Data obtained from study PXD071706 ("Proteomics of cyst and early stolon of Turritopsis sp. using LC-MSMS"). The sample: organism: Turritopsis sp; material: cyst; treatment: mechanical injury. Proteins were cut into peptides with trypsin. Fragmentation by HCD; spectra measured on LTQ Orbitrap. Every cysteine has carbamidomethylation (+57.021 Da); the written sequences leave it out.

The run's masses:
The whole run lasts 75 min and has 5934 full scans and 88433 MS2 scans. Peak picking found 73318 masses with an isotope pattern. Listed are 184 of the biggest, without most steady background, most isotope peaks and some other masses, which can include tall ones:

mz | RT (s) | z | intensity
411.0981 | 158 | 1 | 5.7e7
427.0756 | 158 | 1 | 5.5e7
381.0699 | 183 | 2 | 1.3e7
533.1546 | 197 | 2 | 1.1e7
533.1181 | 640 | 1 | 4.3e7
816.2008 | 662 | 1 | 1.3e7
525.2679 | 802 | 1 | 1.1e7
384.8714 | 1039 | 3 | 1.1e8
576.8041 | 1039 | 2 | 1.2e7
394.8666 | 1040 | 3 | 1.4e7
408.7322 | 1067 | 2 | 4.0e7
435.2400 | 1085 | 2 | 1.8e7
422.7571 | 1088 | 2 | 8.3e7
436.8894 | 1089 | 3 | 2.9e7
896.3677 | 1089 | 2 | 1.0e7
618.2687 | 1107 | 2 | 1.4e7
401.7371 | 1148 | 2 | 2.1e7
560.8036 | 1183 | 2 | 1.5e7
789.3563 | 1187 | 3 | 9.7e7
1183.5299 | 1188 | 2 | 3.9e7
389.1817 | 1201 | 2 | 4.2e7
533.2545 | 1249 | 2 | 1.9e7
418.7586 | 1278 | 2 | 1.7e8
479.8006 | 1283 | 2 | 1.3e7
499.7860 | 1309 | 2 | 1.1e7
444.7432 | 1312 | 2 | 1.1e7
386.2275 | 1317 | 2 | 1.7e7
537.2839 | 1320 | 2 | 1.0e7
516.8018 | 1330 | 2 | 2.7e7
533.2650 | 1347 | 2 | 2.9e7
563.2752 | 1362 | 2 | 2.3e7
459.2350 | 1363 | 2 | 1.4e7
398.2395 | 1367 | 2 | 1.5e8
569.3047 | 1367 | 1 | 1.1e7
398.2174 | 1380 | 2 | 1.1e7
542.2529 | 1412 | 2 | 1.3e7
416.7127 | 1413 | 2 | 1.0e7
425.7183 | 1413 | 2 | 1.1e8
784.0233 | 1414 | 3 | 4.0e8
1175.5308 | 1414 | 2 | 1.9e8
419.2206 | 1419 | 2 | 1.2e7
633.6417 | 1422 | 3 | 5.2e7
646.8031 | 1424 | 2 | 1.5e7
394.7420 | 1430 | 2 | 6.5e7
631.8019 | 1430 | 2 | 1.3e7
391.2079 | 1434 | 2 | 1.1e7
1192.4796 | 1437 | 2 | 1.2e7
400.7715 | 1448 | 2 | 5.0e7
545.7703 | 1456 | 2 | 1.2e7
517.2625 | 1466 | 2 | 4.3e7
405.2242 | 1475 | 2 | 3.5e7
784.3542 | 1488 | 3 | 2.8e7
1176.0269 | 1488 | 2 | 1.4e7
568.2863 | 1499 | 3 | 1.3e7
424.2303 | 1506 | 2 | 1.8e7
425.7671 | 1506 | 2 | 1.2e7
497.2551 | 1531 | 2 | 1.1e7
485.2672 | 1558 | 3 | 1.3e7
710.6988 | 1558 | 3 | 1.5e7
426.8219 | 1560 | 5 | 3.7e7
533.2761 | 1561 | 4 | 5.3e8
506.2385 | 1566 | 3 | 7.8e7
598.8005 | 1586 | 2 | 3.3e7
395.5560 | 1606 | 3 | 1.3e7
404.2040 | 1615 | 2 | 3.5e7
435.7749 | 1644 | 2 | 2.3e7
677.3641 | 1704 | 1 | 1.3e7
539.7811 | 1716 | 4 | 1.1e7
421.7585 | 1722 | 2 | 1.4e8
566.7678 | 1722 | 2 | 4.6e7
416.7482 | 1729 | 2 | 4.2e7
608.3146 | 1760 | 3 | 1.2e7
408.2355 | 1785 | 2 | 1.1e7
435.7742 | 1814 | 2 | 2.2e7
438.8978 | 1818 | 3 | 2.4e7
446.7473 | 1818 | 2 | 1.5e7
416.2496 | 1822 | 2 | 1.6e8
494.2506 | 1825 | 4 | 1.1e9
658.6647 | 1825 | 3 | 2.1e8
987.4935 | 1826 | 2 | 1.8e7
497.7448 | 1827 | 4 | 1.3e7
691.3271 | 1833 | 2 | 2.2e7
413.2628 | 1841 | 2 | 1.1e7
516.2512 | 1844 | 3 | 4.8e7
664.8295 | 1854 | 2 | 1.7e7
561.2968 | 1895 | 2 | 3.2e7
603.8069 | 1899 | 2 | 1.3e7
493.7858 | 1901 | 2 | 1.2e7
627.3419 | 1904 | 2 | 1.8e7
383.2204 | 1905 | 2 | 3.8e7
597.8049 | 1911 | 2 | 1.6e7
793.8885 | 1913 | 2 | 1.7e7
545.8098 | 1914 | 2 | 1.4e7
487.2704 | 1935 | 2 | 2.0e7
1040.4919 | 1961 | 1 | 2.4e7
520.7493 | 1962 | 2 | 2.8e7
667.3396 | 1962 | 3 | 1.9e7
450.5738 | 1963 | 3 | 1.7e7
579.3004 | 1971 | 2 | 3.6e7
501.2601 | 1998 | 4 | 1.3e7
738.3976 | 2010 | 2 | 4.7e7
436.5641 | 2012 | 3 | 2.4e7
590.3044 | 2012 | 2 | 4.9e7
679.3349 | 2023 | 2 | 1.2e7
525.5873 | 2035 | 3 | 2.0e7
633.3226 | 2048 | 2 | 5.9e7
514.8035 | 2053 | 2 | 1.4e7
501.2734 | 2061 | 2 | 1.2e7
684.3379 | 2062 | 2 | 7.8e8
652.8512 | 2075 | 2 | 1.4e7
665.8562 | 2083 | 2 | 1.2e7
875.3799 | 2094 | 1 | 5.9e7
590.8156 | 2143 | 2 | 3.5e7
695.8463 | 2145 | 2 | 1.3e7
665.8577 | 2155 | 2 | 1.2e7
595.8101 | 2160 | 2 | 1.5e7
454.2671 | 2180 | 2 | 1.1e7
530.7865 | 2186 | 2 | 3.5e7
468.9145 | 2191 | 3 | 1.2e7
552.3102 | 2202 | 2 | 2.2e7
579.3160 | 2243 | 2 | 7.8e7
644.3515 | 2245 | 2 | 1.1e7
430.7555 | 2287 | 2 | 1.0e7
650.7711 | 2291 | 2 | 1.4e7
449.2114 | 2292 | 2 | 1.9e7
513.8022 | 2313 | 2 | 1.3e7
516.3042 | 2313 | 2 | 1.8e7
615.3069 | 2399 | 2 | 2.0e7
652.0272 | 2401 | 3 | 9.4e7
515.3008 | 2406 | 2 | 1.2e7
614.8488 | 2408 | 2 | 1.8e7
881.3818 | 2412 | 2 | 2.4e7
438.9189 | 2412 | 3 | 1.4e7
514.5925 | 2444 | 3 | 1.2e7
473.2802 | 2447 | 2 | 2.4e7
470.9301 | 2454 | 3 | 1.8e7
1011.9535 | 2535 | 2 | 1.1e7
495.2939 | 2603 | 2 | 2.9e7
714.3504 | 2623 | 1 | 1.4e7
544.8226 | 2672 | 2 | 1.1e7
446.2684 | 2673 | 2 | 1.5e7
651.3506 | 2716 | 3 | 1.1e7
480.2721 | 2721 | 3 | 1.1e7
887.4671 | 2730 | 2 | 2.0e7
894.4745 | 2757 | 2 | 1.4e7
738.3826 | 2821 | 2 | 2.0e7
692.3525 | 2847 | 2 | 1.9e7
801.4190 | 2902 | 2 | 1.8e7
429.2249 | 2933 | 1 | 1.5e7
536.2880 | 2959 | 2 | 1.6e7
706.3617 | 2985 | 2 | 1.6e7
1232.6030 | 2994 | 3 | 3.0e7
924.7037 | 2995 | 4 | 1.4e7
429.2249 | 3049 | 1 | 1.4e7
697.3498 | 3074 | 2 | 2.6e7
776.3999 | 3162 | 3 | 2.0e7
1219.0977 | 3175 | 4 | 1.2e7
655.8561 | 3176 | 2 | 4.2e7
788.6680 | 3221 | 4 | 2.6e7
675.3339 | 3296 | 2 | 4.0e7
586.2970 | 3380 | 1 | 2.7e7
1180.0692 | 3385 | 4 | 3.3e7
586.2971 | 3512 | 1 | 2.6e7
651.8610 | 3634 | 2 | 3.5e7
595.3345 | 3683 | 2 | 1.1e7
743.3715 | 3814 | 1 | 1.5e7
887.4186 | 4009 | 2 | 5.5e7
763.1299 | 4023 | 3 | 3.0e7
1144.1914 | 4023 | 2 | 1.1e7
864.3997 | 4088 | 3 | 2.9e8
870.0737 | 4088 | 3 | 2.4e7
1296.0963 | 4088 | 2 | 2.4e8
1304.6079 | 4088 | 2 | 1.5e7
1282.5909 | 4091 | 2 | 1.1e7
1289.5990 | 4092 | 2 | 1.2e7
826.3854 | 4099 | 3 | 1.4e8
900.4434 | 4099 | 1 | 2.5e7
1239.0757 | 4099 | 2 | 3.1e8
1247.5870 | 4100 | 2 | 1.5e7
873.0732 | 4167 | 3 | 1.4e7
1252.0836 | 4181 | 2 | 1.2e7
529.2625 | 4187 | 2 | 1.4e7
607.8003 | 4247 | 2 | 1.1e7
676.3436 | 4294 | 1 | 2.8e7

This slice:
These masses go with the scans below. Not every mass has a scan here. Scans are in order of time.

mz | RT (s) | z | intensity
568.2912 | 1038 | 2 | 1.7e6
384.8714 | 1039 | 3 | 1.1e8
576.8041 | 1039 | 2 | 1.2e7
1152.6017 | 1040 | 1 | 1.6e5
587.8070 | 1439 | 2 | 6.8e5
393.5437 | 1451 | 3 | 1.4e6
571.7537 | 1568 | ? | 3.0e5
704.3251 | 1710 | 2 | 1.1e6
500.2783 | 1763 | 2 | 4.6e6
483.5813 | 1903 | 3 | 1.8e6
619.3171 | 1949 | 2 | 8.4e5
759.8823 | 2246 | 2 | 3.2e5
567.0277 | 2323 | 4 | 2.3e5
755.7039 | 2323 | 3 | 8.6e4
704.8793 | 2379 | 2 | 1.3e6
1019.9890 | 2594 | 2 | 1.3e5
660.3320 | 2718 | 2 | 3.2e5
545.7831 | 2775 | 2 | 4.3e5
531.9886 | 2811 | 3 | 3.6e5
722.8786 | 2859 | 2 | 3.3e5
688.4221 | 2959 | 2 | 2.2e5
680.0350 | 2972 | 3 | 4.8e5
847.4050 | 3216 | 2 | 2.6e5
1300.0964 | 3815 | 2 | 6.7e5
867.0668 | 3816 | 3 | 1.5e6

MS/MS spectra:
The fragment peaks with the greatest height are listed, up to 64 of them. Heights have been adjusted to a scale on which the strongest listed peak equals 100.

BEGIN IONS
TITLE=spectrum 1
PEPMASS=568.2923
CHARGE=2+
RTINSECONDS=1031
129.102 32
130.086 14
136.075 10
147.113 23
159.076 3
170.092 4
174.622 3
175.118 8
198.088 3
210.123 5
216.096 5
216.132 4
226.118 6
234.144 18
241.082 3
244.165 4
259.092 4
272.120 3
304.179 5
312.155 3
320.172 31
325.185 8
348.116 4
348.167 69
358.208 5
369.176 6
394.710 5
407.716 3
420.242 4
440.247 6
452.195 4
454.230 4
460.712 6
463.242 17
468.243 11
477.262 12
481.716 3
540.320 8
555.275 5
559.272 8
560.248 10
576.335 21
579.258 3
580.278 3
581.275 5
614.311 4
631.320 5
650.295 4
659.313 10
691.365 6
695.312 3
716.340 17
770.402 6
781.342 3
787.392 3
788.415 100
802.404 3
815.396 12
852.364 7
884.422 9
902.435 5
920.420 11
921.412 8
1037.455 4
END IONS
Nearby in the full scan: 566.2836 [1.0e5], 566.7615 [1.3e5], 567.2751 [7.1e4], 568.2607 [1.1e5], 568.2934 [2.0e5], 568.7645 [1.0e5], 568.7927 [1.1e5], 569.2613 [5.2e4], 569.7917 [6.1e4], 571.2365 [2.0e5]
Assignment: [Gln->pyro-Glu]-QVHPDVGVSSK 0.99
Fragment matches: y1-H2O (129.10), y1-NH3 (130.09), y1 (147.11), y2-H2O (216.13), y2 (234.14), internal PDV (312.16), a3 (320.17), b3 (348.17), internal PDVG (369.18), y8^2+ (394.71), y4 (420.24), y9-H2O^2+ (454.23), y9^2+ (463.24), internal PDVGV (468.24), y5 (477.26), internal PDVGVS (555.28), b5 (560.25), y6 (576.34), a6 (631.32), b6 (659.31), y7 (691.37), b7 (716.34), y8-H2O (770.40), y8 (788.42), b8 (815.40), b9-H2O (884.42), b9 (902.44)

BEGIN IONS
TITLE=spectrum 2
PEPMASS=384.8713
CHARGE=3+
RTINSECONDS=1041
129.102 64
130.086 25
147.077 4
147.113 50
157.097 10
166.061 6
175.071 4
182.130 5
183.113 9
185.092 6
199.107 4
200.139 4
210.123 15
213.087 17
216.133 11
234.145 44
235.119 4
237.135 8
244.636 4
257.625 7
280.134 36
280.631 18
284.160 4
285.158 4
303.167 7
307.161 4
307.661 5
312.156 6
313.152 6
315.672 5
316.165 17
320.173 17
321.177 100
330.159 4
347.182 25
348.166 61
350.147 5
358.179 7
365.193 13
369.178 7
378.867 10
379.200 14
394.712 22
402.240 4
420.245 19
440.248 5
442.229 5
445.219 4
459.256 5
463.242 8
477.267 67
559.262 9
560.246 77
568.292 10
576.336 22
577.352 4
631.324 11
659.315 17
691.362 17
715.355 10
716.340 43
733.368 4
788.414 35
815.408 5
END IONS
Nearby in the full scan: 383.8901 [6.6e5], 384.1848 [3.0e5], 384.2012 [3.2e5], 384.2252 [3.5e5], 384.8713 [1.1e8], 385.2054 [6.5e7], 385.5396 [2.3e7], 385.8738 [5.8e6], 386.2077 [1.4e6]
Relative to scan 1, this peptide measures about 17.02 Da heavier. Recurring here: that scan's y2, y4, y5, y6, y7, y8, y8^2+ and y9^2+. Moved by the same mass: scan 1's b3 to 365.19, b7 to 733.37.
Assignment: QVHPDVGVSSK 0.99
Fragment matches: y1-H2O (129.10), y1-NH3 (130.09), internal SS-CO (147.08), y1 (147.11), internal VG (157.10), internal SS (175.07), internal PD-CO (185.09), a2 (200.14), b2-H2O (210.12), internal PD (213.09), y2-H2O (216.13), y2 (234.15), internal HP (235.12), internal VH (237.14), b5-H2O^2+ (280.13), y3-H2O (303.17), internal PDV (312.16), y3 (321.18), b6-NH3^2+ (330.16), b3-H2O (347.18), b3-NH3 (348.17), internal HPD (350.15), b7-H2O^2+ (358.18), b3 (365.19), internal PDVG (369.18), precursor-H2O^3+ (378.87), precursor-NH3^3+ (379.20), y8^2+ (394.71), y4 (420.25), b4-NH3 (445.22), y5-H2O (459.26), y9^2+ (463.24), y5 (477.27), b5-H2O (559.26), b5-NH3 (560.25), y6 (576.34), b6-NH3 (659.32), y7 (691.36), b7-H2O (715.36), b7-NH3 (716.34), b7 (733.37), y8 (788.41), b8-NH3 (815.41)

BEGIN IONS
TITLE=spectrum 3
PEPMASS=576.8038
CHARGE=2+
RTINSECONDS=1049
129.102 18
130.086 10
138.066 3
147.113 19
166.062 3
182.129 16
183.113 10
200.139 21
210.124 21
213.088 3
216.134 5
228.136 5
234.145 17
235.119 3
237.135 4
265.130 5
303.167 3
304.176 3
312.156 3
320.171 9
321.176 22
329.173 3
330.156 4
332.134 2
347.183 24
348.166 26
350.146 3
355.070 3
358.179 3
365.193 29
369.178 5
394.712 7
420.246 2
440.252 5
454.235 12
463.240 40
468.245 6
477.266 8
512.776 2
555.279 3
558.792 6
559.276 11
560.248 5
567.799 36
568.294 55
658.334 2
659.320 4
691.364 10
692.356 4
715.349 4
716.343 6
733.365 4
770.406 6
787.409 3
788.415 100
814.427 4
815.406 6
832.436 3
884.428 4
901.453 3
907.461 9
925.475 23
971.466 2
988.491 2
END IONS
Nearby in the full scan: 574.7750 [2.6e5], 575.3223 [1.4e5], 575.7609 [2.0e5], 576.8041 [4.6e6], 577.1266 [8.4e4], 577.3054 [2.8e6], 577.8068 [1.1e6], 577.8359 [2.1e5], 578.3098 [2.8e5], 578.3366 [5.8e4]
The same neutral mass as scan 2, at another charge and at about the same time. Recurring here: that scan's y2, y3, y4, y5, y7, y8, y8^2+ and y9^2+.
Assignment: QVHPDVGVSSK 0.99
Fragment matches: y1-H2O (129.10), y1-NH3 (130.09), y1 (147.11), a2 (200.14), b2-H2O (210.12), internal PD (213.09), y2-H2O (216.13), b2 (228.14), y2 (234.15), internal HP (235.12), internal VH (237.14), y3-H2O (303.17), internal PDV (312.16), y3 (321.18), b3-H2O (347.18), b3-NH3 (348.17), internal HPD (350.15), b7-H2O^2+ (358.18), b3 (365.19), internal PDVG (369.18), y8^2+ (394.71), y4 (420.25), y9-H2O^2+ (454.24), y9^2+ (463.24), internal PDVGV (468.25), y5 (477.27), y10^2+ (512.78), internal PDVGVS (555.28), b5-NH3 (560.25), precursor-H2O^2+ (567.80), precursor-NH3^2+ (568.29), b6-H2O (658.33), b6-NH3 (659.32), y7 (691.36), b7-H2O (715.35), b7-NH3 (716.34), b7 (733.37), y8-H2O (770.41), y8 (788.42), b8-H2O (814.43), b8-NH3 (815.41), b8 (832.44), b9-H2O (901.45), y9-H2O (907.46), y9 (925.48), b10-H2O (988.49)

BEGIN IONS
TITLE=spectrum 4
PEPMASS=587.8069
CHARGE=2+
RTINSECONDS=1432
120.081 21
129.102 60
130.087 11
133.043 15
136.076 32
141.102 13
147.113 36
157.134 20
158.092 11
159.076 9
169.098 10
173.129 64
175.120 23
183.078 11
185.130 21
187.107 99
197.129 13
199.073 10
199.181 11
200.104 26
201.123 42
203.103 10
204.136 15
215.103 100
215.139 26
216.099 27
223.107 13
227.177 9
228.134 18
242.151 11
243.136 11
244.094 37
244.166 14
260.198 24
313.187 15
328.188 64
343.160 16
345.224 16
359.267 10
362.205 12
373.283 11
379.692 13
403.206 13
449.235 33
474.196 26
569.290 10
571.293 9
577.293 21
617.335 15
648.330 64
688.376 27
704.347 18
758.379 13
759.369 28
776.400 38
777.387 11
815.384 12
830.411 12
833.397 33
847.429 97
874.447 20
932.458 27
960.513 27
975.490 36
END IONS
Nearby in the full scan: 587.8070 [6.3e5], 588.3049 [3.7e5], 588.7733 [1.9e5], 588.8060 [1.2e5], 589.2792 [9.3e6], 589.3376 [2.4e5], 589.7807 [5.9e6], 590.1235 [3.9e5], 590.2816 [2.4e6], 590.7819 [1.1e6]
Assignment: DVIAQAQSGTGK 0.99
Fragment matches: y1-H2O (129.10), y1-NH3 (130.09), y1 (147.11), internal IA-CO (157.13), internal GT (159.08), internal IA (185.13), a2 (187.11), internal AQ (200.10), y2 (204.14), b2 (215.10), internal QS (216.10), internal IAQ (313.19), b3 (328.19), y4 (362.21), y8-H2O^2+ (379.69), y5 (449.24), y6 (577.29), y7 (648.33), y8-H2O (758.38), y8-NH3 (759.37), y8 (776.40), y9-NH3 (830.41), y9 (847.43), y10 (960.51)

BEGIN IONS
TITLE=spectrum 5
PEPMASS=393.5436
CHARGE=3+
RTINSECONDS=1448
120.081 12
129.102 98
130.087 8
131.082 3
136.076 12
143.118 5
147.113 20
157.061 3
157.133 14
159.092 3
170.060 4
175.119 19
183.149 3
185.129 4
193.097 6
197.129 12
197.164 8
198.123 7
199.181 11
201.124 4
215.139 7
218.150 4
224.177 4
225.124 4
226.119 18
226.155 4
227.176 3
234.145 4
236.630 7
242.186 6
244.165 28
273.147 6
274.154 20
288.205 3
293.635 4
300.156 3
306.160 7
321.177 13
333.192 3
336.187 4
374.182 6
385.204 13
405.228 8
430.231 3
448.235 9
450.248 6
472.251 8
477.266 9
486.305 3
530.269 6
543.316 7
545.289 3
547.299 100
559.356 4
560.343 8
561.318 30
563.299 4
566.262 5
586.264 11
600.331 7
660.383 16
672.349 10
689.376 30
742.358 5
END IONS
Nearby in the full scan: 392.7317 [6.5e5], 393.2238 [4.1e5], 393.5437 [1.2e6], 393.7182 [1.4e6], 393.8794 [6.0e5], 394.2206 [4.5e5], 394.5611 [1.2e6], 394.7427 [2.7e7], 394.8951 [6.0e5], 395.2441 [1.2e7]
Assignment: [Delta:H(2)C(2)]-QVHPDVGVSSK 0.35
Fragment matches: y1-H2O (129.10), y1-NH3 (130.09), y1 (147.11), a2 (226.16), y2 (234.15), b5-NH3^2+ (293.64), y3 (321.18), b3-NH3 (374.18), y5 (477.27), b5-NH3 (586.26), b7-NH3 (742.36)

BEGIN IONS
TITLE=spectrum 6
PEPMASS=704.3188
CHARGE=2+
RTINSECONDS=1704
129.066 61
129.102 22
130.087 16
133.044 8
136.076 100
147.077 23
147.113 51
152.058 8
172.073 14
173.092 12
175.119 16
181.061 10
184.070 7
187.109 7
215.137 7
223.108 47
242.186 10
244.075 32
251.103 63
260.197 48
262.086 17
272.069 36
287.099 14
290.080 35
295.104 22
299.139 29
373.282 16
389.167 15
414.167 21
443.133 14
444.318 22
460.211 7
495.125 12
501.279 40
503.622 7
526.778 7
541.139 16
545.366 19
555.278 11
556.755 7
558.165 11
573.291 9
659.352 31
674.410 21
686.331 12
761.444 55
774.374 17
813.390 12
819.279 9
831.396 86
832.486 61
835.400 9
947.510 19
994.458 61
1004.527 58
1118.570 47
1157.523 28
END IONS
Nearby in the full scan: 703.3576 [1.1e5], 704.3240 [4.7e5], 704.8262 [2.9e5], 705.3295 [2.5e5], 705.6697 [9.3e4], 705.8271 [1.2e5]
Assignment: ECNGDASETAILK 0.90
Fragment matches: y1-H2O (129.10), y1-NH3 (130.09), immonium C(cam) (133.04), y1 (147.11), y2-H2O (242.19), y2 (260.20), a2 (262.09), b2-H2O (272.07), internal NGD (287.10), b2 (290.08), y3 (373.28), internal ASET (389.17), b4-H2O (443.13), y4 (444.32), y5 (545.37), b5-H2O (558.17), y6 (674.41), y7 (761.44), y8 (832.49), y9 (947.51), y10 (1004.53), y11 (1118.57)

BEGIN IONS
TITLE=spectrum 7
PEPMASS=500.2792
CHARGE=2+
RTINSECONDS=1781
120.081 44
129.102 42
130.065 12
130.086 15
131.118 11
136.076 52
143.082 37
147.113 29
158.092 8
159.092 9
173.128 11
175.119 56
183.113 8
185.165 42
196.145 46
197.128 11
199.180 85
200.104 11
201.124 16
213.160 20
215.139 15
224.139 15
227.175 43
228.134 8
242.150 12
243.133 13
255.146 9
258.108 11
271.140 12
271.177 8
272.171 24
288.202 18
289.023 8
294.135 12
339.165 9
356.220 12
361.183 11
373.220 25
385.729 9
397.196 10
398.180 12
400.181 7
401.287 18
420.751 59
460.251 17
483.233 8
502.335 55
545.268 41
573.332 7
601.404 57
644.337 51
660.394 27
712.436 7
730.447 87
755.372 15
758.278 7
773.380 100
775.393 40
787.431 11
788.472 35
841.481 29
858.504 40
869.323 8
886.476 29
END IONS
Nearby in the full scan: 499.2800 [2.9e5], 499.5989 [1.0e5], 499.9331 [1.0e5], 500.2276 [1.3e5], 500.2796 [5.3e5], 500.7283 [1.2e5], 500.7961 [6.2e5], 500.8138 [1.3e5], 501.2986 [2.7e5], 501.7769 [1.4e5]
Assignment: ILEVGDTPR 0.99
Fragment matches: y1-NH3 (158.09), y1 (175.12), a2 (199.18), b2 (227.18), y2-NH3 (255.15), y2 (272.17), b3 (356.22), y3 (373.22), y5 (545.27), y6 (644.34), y7-H2O (755.37), y7 (773.38)

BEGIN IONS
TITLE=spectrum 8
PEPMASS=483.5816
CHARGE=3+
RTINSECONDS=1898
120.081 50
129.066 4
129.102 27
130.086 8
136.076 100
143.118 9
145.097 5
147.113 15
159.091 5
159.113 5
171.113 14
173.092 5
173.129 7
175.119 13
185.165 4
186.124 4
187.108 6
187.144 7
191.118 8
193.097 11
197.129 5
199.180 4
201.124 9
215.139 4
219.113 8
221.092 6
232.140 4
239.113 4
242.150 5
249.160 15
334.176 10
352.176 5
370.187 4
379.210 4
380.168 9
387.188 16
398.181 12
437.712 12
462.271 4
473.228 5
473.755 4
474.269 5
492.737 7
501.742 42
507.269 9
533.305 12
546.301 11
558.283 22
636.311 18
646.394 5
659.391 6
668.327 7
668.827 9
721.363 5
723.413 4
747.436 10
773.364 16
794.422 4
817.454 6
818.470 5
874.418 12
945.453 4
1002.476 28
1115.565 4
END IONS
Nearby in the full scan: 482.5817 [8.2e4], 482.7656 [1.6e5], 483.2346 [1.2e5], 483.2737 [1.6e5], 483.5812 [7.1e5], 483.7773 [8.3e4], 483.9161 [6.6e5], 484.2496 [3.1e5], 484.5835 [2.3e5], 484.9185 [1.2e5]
Assignment: LGYIGATHEQFGR 0.99
Fragment matches: immonium F (120.08), internal GA (129.07), immonium Y (136.08), a2 (143.12), internal AT-CO (145.10), b2 (171.11), internal AT (173.09), y1 (175.12), internal GY-CO (193.10), internal GY (221.09), y2 (232.14), internal TH (239.11), internal IGA (242.15), b3 (334.18), y3 (379.21), y6^2+ (387.19), y7^2+ (437.71), y8^2+ (473.23), y9-H2O^2+ (492.74), y9^2+ (501.74), y4 (507.27), y10^2+ (558.28), y5 (636.31), y12^2+ (668.33), y12^2+ isotope (668.83), y6 (773.36), y7 (874.42), y8 (945.45), y9 (1002.48), y10 (1115.57)

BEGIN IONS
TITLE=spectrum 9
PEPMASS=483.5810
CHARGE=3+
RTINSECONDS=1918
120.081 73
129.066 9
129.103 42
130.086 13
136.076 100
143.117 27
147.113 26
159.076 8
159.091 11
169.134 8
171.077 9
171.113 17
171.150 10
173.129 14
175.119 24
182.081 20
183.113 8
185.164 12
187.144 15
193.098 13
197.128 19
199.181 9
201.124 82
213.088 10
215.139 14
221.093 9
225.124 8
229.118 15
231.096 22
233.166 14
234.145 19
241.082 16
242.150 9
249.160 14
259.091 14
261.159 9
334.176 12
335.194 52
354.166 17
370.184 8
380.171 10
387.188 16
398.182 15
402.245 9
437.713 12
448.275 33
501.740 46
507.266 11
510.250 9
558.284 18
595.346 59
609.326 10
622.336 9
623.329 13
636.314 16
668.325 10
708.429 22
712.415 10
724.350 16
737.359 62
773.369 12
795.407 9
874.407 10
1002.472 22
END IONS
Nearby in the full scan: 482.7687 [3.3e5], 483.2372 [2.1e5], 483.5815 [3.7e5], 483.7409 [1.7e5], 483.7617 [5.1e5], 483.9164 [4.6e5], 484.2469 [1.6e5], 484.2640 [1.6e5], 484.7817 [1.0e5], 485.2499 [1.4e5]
Same precursor as scan 8 and at about the same time. Shared peaks include that scan's y6, y6^2+, y7, y7^2+, y9, y9^2+, y10^2+ and y12^2+.
Assignment: LGYIGATHEQFGR 0.99
Fragment matches: immonium F (120.08), immonium Y (136.08), a2 (143.12), b2 (171.11), y1 (175.12), internal IGA (242.15), b3 (334.18), y6^2+ (387.19), y7^2+ (437.71), y9^2+ (501.74), y4 (507.27), y10^2+ (558.28), y5 (636.31), y12^2+ (668.33), y6 (773.37), b8-H2O (795.41), y7 (874.41), y9 (1002.47)

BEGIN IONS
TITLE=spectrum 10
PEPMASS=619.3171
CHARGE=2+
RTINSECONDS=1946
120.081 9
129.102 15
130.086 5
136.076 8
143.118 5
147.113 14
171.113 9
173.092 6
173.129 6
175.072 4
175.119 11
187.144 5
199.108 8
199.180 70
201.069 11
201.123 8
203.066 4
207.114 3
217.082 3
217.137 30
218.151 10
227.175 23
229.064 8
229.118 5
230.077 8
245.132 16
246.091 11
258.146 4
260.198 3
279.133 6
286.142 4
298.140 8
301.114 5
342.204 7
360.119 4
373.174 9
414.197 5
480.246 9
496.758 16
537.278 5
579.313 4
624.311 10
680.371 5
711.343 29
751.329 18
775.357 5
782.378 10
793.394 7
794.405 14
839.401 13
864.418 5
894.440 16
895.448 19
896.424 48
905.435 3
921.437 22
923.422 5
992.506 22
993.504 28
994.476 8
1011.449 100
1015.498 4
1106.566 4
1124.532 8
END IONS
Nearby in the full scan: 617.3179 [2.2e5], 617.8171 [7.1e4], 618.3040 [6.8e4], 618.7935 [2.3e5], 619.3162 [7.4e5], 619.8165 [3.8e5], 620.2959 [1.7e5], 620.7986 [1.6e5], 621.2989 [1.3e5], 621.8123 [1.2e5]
Assignment: LLDGGASSFNTR 0.99
Fragment matches: immonium F (120.08), internal SS (175.07), y1 (175.12), a2 (199.18), internal LD-CO (201.12), b2 (227.18), internal LD (229.12), internal DGG (230.08), internal LDG (286.14), internal DGGA (301.11), b3 (342.20), y4 (537.28), y5 (624.31), y6 (711.34), y7 (782.38), y8 (839.40), y9 (896.42), y10 (1011.45), y11 (1124.53)

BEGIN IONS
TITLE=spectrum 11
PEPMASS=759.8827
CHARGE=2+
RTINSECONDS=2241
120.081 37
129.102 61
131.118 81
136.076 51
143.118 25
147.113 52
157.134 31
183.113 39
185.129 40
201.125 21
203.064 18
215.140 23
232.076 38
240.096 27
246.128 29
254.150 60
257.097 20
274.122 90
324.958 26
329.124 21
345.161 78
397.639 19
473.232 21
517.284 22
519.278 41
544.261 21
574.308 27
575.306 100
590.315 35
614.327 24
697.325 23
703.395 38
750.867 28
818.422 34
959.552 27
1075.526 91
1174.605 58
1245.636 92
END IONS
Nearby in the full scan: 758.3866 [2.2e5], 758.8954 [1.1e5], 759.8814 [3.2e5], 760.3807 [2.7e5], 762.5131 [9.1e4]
Assignment: LCAVEQDLATGVDK 0.99
Fragment matches: y1-H2O (129.10), y1 (147.11), internal LA-CO (157.13), internal LA (185.13), internal CA (232.08), a2 (246.13), b2 (274.12), b3 (345.16), y5 (519.28), y6 (590.32), y7 (703.40), precursor-H2O^2+ (750.87), y8 (818.42), y10 (1075.53), y11 (1174.61), y12 (1245.64)

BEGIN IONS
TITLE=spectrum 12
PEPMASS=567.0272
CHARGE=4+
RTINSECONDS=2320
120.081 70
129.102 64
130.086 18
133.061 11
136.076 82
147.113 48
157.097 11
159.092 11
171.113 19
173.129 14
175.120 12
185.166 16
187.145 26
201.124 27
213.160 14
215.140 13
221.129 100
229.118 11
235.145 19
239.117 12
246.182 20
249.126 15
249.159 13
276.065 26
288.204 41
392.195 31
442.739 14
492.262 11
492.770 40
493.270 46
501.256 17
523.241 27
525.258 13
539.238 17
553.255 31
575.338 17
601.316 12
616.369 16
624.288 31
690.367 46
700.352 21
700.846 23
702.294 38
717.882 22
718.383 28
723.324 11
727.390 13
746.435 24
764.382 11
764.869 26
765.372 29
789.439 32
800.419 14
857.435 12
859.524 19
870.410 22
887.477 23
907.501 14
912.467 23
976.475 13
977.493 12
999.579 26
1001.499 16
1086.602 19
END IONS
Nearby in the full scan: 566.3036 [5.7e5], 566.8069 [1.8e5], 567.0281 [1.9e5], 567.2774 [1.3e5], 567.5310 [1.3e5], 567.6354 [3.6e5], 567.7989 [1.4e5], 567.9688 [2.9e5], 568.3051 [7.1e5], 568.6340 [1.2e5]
Assignment: MGQHVPTLHPTAEELTMGGMK 0.90
Fragment matches: y1-H2O (129.10), y1-NH3 (130.09), y1 (147.11), y4 (392.20), b9^2+ (501.26), y5 (523.24), b5 (553.26), y6 (624.29), b13^2+ (700.35), b14^2+ (764.87), b14^2+ isotope (765.37), b9 (1001.50)

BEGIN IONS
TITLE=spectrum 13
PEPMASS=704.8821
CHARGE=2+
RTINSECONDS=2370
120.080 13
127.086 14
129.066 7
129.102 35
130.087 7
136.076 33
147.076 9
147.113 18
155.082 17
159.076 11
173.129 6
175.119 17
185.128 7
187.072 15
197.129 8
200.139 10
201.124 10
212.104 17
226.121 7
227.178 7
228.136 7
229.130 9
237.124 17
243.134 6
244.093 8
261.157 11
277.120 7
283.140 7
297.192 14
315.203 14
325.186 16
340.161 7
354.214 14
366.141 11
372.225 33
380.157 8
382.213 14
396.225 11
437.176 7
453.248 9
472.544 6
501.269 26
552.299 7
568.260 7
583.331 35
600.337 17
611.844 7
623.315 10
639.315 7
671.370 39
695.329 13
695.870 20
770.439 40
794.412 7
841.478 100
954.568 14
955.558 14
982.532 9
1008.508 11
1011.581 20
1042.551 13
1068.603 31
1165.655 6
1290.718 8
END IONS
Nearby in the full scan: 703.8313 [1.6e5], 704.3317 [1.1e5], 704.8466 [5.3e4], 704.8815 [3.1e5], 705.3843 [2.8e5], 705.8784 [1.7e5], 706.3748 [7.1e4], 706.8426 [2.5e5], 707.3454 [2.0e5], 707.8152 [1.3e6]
Assignment: DAGPGGLAVAVEGPAK 0.99
Fragment matches: internal GP-CO (127.09), internal AG (129.07), y1-H2O (129.10), y1-NH3 (130.09), y1 (147.11), internal GP (155.08), a2 (159.08), internal LA (185.13), b2 (187.07), y2-H2O (200.14), y2-NH3 (201.12), internal GPG (212.10), internal AGP (226.12), internal GGL (228.14), b3 (244.09), internal AGPG (283.14), y3-H2O (297.19), y3 (315.20), internal PGGL (325.19), y4-H2O (354.21), y4 (372.23), b5-H2O (380.16), internal PGGLA (396.23), b6-H2O (437.18), y5 (501.27), y13^2+ (583.33), y6 (600.34), y14^2+ (611.84), b8 (639.32), y7 (671.37), precursor-H2O^2+ (695.87), y8 (770.44), y9 (841.48), y10 (954.57), y11 (1011.58), y12 (1068.60), y13 (1165.66)

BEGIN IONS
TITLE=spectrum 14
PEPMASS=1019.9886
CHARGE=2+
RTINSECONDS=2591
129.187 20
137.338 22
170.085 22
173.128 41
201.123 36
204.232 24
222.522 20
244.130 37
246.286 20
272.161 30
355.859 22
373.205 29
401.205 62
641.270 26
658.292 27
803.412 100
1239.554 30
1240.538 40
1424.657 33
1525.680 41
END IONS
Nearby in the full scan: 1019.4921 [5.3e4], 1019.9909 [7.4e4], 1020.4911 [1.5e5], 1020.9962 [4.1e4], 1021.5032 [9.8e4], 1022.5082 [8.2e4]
Assignment: TVAEITNACFEPANQM[Oxidation]VK 0.85
Fragment matches: a2 (173.13), b2 (201.12), b3 (272.16), b4 (401.21), y7 (803.41), y10 (1239.55), y13 (1525.68)

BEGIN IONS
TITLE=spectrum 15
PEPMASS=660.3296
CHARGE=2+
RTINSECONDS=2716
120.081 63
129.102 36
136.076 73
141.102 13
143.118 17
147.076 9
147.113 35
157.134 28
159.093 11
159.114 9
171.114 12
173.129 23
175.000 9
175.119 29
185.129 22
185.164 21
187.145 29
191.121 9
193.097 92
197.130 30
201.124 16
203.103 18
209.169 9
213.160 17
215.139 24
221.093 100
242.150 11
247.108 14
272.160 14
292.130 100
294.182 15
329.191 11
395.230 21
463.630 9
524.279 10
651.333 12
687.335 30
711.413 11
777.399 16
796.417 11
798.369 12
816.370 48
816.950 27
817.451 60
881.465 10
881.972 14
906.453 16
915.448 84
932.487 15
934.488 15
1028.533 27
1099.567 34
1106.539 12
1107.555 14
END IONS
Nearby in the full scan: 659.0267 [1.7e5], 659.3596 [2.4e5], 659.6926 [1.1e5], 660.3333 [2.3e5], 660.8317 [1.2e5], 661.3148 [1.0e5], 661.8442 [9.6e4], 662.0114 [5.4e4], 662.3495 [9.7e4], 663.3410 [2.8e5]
Assignment: GYALVEYETFK 0.99
Fragment matches: immonium F (120.08), y1-H2O (129.10), immonium Y (136.08), y1 (147.11), internal AL-CO (157.13), internal AL (185.13), internal LV-CO (185.16), a2 (193.10), internal LV (213.16), b2 (221.09), b3 (292.13), y2 (294.18), y3 (395.23), y5 (687.34), y6-H2O (798.37), y7 (915.45), y8 (1028.53), y9 (1099.57)

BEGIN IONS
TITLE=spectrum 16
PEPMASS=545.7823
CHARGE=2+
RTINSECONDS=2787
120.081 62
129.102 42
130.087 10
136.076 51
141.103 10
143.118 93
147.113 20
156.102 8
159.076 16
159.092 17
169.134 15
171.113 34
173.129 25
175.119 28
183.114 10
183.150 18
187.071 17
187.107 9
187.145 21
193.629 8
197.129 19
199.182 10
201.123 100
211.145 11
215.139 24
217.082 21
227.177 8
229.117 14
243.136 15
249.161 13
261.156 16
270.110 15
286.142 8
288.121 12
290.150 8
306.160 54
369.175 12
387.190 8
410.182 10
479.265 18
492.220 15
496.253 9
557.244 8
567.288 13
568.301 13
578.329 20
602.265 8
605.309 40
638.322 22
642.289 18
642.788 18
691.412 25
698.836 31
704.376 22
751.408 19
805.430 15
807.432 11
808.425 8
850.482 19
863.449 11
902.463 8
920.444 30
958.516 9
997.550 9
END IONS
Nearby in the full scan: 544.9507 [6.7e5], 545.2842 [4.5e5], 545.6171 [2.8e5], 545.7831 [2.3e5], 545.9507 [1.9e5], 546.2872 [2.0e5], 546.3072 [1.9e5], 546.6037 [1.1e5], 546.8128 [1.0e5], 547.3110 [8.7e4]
Assignment: GIDTVLADMR 0.99
Fragment matches: a2 (143.12), b2 (171.11), y1 (175.12), b3 (286.14), y2 (306.16), b4-H2O (369.18), b4 (387.19), y4 (492.22), y5 (605.31), y6 (704.38), y7 (805.43), y8 (920.44)

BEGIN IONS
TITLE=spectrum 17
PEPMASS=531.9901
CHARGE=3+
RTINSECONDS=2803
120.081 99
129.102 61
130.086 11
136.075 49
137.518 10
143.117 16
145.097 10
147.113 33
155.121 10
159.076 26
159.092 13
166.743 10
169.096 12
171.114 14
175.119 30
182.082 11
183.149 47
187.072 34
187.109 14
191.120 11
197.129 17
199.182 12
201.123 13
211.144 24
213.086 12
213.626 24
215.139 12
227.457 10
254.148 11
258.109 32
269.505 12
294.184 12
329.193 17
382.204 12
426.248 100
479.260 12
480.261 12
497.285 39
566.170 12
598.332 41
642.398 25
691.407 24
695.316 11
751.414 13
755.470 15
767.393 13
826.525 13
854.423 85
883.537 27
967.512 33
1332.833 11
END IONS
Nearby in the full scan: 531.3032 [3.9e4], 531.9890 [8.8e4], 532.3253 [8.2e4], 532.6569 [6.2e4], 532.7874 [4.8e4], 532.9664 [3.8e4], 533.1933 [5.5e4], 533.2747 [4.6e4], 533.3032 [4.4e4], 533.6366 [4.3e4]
Assignment: KPIVGFIAGLTAPPGR 0.99
Fragment matches: immonium F (120.08), y1 (175.12), b4-NH3^2+ (211.14), y4^2+ (213.63), y3 (329.19), y4 (426.25), y5-NH3 (480.26), y5 (497.29), y6 (598.33), b6 (642.40), y8-NH3 (751.41), b7 (755.47), b8 (826.53), b9 (883.54)

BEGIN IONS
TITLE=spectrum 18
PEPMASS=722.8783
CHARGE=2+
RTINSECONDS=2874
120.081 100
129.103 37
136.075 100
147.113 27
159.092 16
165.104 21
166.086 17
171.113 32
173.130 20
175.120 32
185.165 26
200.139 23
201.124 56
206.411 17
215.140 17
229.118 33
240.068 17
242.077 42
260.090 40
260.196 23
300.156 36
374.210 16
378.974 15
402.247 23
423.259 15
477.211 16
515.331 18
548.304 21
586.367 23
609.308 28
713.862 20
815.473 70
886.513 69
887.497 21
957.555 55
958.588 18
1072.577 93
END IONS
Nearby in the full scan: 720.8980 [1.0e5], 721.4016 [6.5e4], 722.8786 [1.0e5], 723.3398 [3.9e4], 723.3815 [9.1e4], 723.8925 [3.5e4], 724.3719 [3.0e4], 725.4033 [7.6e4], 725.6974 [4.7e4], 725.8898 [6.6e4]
Assignment: GSDLDAATQALLNR 0.99
Fragment matches: y1 (175.12), b3-H2O (242.08), b3 (260.09), internal LDA (300.16), y3 (402.25), y4 (515.33), y5 (586.37), precursor-H2O^2+ (713.86), y7 (815.47), y8 (886.51), y9 (957.56), y10 (1072.58)

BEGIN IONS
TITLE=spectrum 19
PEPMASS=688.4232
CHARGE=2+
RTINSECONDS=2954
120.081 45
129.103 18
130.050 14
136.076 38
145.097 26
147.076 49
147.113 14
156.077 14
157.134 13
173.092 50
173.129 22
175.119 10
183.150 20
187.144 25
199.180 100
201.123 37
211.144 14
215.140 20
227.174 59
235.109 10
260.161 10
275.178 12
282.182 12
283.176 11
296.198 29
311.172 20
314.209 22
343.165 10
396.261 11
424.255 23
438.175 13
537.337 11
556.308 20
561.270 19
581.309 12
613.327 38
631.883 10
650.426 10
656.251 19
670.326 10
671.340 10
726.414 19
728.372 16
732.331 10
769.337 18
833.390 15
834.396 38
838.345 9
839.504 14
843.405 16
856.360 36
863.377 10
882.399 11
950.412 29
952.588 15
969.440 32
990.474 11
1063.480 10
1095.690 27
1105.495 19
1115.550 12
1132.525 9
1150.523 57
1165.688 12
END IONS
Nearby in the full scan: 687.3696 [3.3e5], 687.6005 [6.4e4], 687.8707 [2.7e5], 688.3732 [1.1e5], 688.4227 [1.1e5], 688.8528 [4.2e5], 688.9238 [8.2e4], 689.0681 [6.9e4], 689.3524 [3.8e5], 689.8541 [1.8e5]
Assignment: LPGGVLLIGPPGTGK 0.99
Fragment matches: y1-H2O (129.10), y1 (147.11), a2 (183.15), b2 (211.14), a5 (396.26), b5 (424.26), b6 (537.34), y6 (556.31), y7 (613.33), y14^2+ (631.88), b7 (650.43), y8 (726.41), y9 (839.50), y10 (952.59), y13 (1165.69)

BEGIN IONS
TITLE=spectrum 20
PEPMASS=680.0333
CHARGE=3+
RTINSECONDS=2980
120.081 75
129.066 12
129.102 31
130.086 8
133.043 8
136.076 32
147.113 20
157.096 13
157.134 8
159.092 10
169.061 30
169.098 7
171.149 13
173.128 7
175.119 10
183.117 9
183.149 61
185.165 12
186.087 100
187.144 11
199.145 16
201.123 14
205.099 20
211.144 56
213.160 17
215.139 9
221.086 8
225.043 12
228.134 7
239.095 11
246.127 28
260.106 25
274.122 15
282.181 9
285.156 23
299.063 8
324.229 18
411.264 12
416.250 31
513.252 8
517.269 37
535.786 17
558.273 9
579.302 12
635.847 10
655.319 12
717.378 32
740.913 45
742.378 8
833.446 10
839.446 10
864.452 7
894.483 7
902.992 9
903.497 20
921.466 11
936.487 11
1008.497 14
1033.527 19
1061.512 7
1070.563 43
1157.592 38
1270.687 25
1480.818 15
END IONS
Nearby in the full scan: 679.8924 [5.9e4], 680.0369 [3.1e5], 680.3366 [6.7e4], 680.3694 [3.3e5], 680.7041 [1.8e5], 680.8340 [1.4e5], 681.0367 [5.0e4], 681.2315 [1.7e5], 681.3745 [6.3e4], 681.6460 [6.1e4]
Assignment: GQVCLPIISPENWKPATK 0.99
Fragment matches: y1-H2O (129.10), y1-NH3 (130.09), immonium C(cam) (133.04), y1 (147.11), immonium W (159.09), b2-NH3 (169.06), b2 (186.09), b3 (285.16), internal LPI (324.23), y4 (416.25), y9^2+ (535.79), b5 (558.27), y10^2+ (579.30), y11^2+ (635.85), b6 (655.32), y13^2+ (740.91), y9 (1070.56), y10 (1157.59), y11 (1270.69), y13 (1480.82)

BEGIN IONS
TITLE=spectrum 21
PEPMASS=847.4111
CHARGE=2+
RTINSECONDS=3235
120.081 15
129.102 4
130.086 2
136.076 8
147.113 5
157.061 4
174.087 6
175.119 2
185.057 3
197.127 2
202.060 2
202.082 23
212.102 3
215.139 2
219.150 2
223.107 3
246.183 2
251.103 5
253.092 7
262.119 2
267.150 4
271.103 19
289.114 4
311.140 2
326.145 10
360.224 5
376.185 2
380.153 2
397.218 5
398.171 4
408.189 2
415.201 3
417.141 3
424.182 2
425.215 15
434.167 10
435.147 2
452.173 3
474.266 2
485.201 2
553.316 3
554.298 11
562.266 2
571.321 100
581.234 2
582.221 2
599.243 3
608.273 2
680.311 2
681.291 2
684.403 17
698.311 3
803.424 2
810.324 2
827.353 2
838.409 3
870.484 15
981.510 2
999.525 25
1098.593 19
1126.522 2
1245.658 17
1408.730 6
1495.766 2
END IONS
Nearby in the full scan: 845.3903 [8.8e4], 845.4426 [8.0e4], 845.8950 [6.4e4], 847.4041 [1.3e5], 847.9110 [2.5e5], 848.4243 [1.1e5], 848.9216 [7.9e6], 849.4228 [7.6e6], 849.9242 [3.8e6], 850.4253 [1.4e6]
Assignment: NSSCFVEWIPNNVK 0.99
Fragment matches: immonium F (120.08), y1-H2O (129.10), y1-NH3 (130.09), y1 (147.11), a2 (174.09), b2-NH3 (185.06), b2 (202.08), internal PN (212.10), y2 (246.18), b3-H2O (271.10), b3 (289.11), internal PNN (326.15), y3 (360.22), internal FVE (376.19), internal PNNV (425.22), y4 (474.27), y5-NH3 (554.30), internal FVEW (562.27), y5 (571.32), y6 (684.40), y7 (870.48), y8-H2O (981.51), y8 (999.53), y9 (1098.59), y10 (1245.66)

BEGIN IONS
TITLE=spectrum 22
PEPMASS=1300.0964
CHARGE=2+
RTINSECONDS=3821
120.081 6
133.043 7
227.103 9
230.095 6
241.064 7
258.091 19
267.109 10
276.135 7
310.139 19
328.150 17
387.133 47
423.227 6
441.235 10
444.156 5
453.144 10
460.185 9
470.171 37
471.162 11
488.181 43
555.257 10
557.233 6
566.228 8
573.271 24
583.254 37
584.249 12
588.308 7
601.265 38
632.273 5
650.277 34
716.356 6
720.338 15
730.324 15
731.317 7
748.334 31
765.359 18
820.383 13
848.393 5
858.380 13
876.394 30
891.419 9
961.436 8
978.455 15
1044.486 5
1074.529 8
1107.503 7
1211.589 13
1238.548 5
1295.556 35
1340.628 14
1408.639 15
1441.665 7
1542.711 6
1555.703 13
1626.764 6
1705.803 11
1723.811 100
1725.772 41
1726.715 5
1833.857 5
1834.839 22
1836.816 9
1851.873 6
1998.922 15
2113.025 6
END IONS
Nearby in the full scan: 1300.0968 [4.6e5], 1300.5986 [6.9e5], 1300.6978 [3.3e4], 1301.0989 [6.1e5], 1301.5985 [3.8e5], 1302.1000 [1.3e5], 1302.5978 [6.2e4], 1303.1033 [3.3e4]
Assignment: CPEVLFQPSFVGM[Oxidation]EAAGIHETTY 0.90
Fragment matches: immonium F (120.08), a1 (133.04), a2 (230.10), b2 (258.09), b3 (387.13), y5-H2O (632.27), y5 (650.28), y7 (820.38), y8 (891.42), y12 (1295.56), y16 (1725.77), b17 (1836.82)

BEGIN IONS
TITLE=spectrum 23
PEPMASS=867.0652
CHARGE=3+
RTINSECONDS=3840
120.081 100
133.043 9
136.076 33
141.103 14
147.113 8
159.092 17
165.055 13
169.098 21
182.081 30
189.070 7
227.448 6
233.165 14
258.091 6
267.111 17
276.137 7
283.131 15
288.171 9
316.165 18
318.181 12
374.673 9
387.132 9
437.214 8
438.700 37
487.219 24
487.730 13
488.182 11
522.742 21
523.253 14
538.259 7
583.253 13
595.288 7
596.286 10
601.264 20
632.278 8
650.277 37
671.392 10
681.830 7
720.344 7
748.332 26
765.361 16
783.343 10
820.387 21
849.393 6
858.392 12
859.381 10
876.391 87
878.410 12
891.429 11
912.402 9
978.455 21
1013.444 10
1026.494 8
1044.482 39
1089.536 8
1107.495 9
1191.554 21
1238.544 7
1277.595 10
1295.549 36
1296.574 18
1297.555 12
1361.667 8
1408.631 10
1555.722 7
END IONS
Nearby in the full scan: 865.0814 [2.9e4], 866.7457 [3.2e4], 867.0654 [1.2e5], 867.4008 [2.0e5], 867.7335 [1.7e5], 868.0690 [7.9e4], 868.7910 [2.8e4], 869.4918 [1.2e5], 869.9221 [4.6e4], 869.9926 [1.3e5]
Same neutral mass as scan 22, in a different charge state and at about the same time. Shared peaks include that scan's b2, b3, y5, y7, y8 and y12.
Assignment: CPEVLFQPSFVGM[Oxidation]EAAGIHETTY 0.90
Fragment matches: immonium F (120.08), a1 (133.04), immonium Y (136.08), y1 (182.08), b2 (258.09), y2 (283.13), b3 (387.13), y8-H2O^2+ (437.21), y5-H2O (632.28), y5 (650.28), y7 (820.39), y8 (891.43), y11 (1238.54), y12 (1295.55), b12 (1361.67)

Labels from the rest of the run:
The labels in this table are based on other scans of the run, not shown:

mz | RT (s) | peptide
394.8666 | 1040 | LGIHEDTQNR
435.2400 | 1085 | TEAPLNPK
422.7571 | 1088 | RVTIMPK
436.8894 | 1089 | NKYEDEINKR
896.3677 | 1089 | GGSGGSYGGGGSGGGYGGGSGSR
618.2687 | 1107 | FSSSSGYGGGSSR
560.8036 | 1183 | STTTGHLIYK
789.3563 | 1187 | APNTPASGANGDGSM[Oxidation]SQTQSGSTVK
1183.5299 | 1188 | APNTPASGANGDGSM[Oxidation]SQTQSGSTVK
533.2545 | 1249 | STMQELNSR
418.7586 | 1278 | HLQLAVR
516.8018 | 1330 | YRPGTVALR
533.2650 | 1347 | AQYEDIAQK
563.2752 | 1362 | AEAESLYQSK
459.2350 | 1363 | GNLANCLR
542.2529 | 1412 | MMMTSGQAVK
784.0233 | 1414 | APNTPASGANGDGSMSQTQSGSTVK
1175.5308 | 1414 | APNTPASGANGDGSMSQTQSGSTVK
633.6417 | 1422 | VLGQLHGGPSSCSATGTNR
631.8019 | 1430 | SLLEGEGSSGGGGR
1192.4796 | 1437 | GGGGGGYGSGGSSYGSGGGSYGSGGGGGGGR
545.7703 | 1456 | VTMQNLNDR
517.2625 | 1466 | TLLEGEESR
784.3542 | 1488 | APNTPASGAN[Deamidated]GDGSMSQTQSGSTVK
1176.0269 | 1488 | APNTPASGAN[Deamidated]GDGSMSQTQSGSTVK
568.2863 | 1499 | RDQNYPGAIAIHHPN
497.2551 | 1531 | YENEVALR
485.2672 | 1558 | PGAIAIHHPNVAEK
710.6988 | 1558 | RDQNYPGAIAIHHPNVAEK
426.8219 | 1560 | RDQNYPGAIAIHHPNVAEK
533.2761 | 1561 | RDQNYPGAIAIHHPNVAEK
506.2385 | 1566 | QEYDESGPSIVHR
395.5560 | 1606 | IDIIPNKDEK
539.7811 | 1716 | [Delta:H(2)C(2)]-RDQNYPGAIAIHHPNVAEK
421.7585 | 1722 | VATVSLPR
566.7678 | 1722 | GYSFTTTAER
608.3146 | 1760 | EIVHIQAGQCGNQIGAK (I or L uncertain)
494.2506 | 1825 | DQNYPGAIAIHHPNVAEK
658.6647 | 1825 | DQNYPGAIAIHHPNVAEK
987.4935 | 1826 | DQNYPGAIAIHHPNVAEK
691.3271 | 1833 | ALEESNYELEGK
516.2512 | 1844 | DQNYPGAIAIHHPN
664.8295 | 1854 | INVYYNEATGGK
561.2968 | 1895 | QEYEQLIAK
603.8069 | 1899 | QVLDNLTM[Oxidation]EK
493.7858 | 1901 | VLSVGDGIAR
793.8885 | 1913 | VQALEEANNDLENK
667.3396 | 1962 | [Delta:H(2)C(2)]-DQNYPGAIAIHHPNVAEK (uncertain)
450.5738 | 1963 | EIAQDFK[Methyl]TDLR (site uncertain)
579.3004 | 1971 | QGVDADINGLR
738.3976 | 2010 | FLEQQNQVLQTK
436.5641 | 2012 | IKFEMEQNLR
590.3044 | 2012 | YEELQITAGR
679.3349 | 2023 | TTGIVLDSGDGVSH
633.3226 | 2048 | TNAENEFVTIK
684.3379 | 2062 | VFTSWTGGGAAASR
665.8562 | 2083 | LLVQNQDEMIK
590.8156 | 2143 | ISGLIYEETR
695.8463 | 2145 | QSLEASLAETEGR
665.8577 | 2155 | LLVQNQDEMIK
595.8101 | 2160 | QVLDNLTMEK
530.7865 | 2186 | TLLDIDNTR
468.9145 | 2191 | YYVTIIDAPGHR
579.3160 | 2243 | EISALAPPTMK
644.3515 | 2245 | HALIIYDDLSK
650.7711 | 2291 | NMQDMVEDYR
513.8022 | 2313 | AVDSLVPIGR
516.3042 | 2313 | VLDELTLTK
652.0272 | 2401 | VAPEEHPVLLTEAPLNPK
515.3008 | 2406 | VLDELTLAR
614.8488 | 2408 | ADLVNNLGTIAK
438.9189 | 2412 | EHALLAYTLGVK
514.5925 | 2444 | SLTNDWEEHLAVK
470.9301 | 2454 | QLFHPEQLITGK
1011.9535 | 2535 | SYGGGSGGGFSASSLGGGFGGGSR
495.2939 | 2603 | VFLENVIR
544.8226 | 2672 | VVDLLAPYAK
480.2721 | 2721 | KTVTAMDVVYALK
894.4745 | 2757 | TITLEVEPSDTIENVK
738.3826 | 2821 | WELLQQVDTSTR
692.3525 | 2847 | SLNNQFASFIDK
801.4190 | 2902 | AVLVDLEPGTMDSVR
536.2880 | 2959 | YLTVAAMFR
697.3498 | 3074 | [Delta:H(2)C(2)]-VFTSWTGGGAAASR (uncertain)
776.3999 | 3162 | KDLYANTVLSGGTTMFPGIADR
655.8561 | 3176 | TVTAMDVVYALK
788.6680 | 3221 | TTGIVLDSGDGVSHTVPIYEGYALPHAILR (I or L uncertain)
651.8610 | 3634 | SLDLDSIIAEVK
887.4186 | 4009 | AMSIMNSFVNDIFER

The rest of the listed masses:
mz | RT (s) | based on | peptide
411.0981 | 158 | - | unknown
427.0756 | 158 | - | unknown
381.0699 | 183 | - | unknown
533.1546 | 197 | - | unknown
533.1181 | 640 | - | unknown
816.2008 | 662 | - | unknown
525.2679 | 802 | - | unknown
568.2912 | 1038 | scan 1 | [Gln->pyro-Glu]-QVHPDVGVSSK
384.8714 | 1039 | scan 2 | QVHPDVGVSSK
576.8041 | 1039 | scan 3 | QVHPDVGVSSK
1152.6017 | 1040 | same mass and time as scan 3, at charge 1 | QVHPDVGVSSK
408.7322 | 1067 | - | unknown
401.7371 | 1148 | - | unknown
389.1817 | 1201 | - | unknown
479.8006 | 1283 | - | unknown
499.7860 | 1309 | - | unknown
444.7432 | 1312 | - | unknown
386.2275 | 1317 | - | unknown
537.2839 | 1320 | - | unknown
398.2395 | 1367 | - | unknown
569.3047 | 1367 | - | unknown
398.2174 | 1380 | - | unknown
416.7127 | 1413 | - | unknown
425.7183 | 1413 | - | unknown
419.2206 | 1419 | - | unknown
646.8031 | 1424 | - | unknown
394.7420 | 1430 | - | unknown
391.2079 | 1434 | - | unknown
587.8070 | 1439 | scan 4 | DVIAQAQSGTGK
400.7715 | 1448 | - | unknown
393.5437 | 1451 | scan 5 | [Delta:H(2)C(2)]-QVHPDVGVSSK (only a guess)
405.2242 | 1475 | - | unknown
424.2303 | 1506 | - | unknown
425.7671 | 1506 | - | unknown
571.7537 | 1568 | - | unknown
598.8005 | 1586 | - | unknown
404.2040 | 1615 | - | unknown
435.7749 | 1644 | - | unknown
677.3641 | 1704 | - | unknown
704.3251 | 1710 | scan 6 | ECNGDASETAILK
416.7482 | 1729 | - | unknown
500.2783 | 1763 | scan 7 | ILEVGDTPR
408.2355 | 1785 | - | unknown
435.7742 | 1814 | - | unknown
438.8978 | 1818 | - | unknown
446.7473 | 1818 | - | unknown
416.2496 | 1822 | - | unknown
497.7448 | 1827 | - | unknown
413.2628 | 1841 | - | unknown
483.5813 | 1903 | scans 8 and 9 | LGYIGATHEQFGR
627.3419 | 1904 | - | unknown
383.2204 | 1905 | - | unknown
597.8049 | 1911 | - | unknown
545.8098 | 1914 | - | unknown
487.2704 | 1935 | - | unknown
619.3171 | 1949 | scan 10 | LLDGGASSFNTR
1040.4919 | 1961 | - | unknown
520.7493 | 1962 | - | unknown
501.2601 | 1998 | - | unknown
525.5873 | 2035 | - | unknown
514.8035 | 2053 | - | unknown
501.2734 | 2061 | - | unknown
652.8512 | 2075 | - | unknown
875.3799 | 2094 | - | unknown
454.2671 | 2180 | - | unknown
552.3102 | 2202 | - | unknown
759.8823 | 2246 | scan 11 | LCAVEQDLATGVDK
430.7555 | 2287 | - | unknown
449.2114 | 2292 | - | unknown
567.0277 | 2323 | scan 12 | MGQHVPTLHPTAEELTMGGMK
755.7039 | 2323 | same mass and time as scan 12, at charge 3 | MGQHVPTLHPTAEELTMGGMK
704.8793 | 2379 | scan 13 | DAGPGGLAVAVEGPAK
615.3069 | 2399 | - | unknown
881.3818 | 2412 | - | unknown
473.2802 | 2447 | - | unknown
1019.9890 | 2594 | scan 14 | TVAEITNACFEPANQM[Oxidation]VK
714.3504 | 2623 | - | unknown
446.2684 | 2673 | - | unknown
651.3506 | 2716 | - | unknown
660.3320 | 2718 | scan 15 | GYALVEYETFK
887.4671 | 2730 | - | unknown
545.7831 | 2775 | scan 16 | GIDTVLADMR
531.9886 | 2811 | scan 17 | KPIVGFIAGLTAPPGR
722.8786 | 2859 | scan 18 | GSDLDAATQALLNR
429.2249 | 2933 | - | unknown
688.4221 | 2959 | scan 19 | LPGGVLLIGPPGTGK
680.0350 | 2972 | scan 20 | GQVCLPIISPENWKPATK
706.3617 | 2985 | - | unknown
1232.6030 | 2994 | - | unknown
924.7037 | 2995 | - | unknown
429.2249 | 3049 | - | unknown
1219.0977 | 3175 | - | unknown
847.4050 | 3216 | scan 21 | NSSCFVEWIPNNVK
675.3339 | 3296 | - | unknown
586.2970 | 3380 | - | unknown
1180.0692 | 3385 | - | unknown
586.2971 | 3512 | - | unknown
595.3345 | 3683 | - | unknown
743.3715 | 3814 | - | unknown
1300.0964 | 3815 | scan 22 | CPEVLFQPSFVGM[Oxidation]EAAGIHETTY
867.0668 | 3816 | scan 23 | CPEVLFQPSFVGM[Oxidation]EAAGIHETTY
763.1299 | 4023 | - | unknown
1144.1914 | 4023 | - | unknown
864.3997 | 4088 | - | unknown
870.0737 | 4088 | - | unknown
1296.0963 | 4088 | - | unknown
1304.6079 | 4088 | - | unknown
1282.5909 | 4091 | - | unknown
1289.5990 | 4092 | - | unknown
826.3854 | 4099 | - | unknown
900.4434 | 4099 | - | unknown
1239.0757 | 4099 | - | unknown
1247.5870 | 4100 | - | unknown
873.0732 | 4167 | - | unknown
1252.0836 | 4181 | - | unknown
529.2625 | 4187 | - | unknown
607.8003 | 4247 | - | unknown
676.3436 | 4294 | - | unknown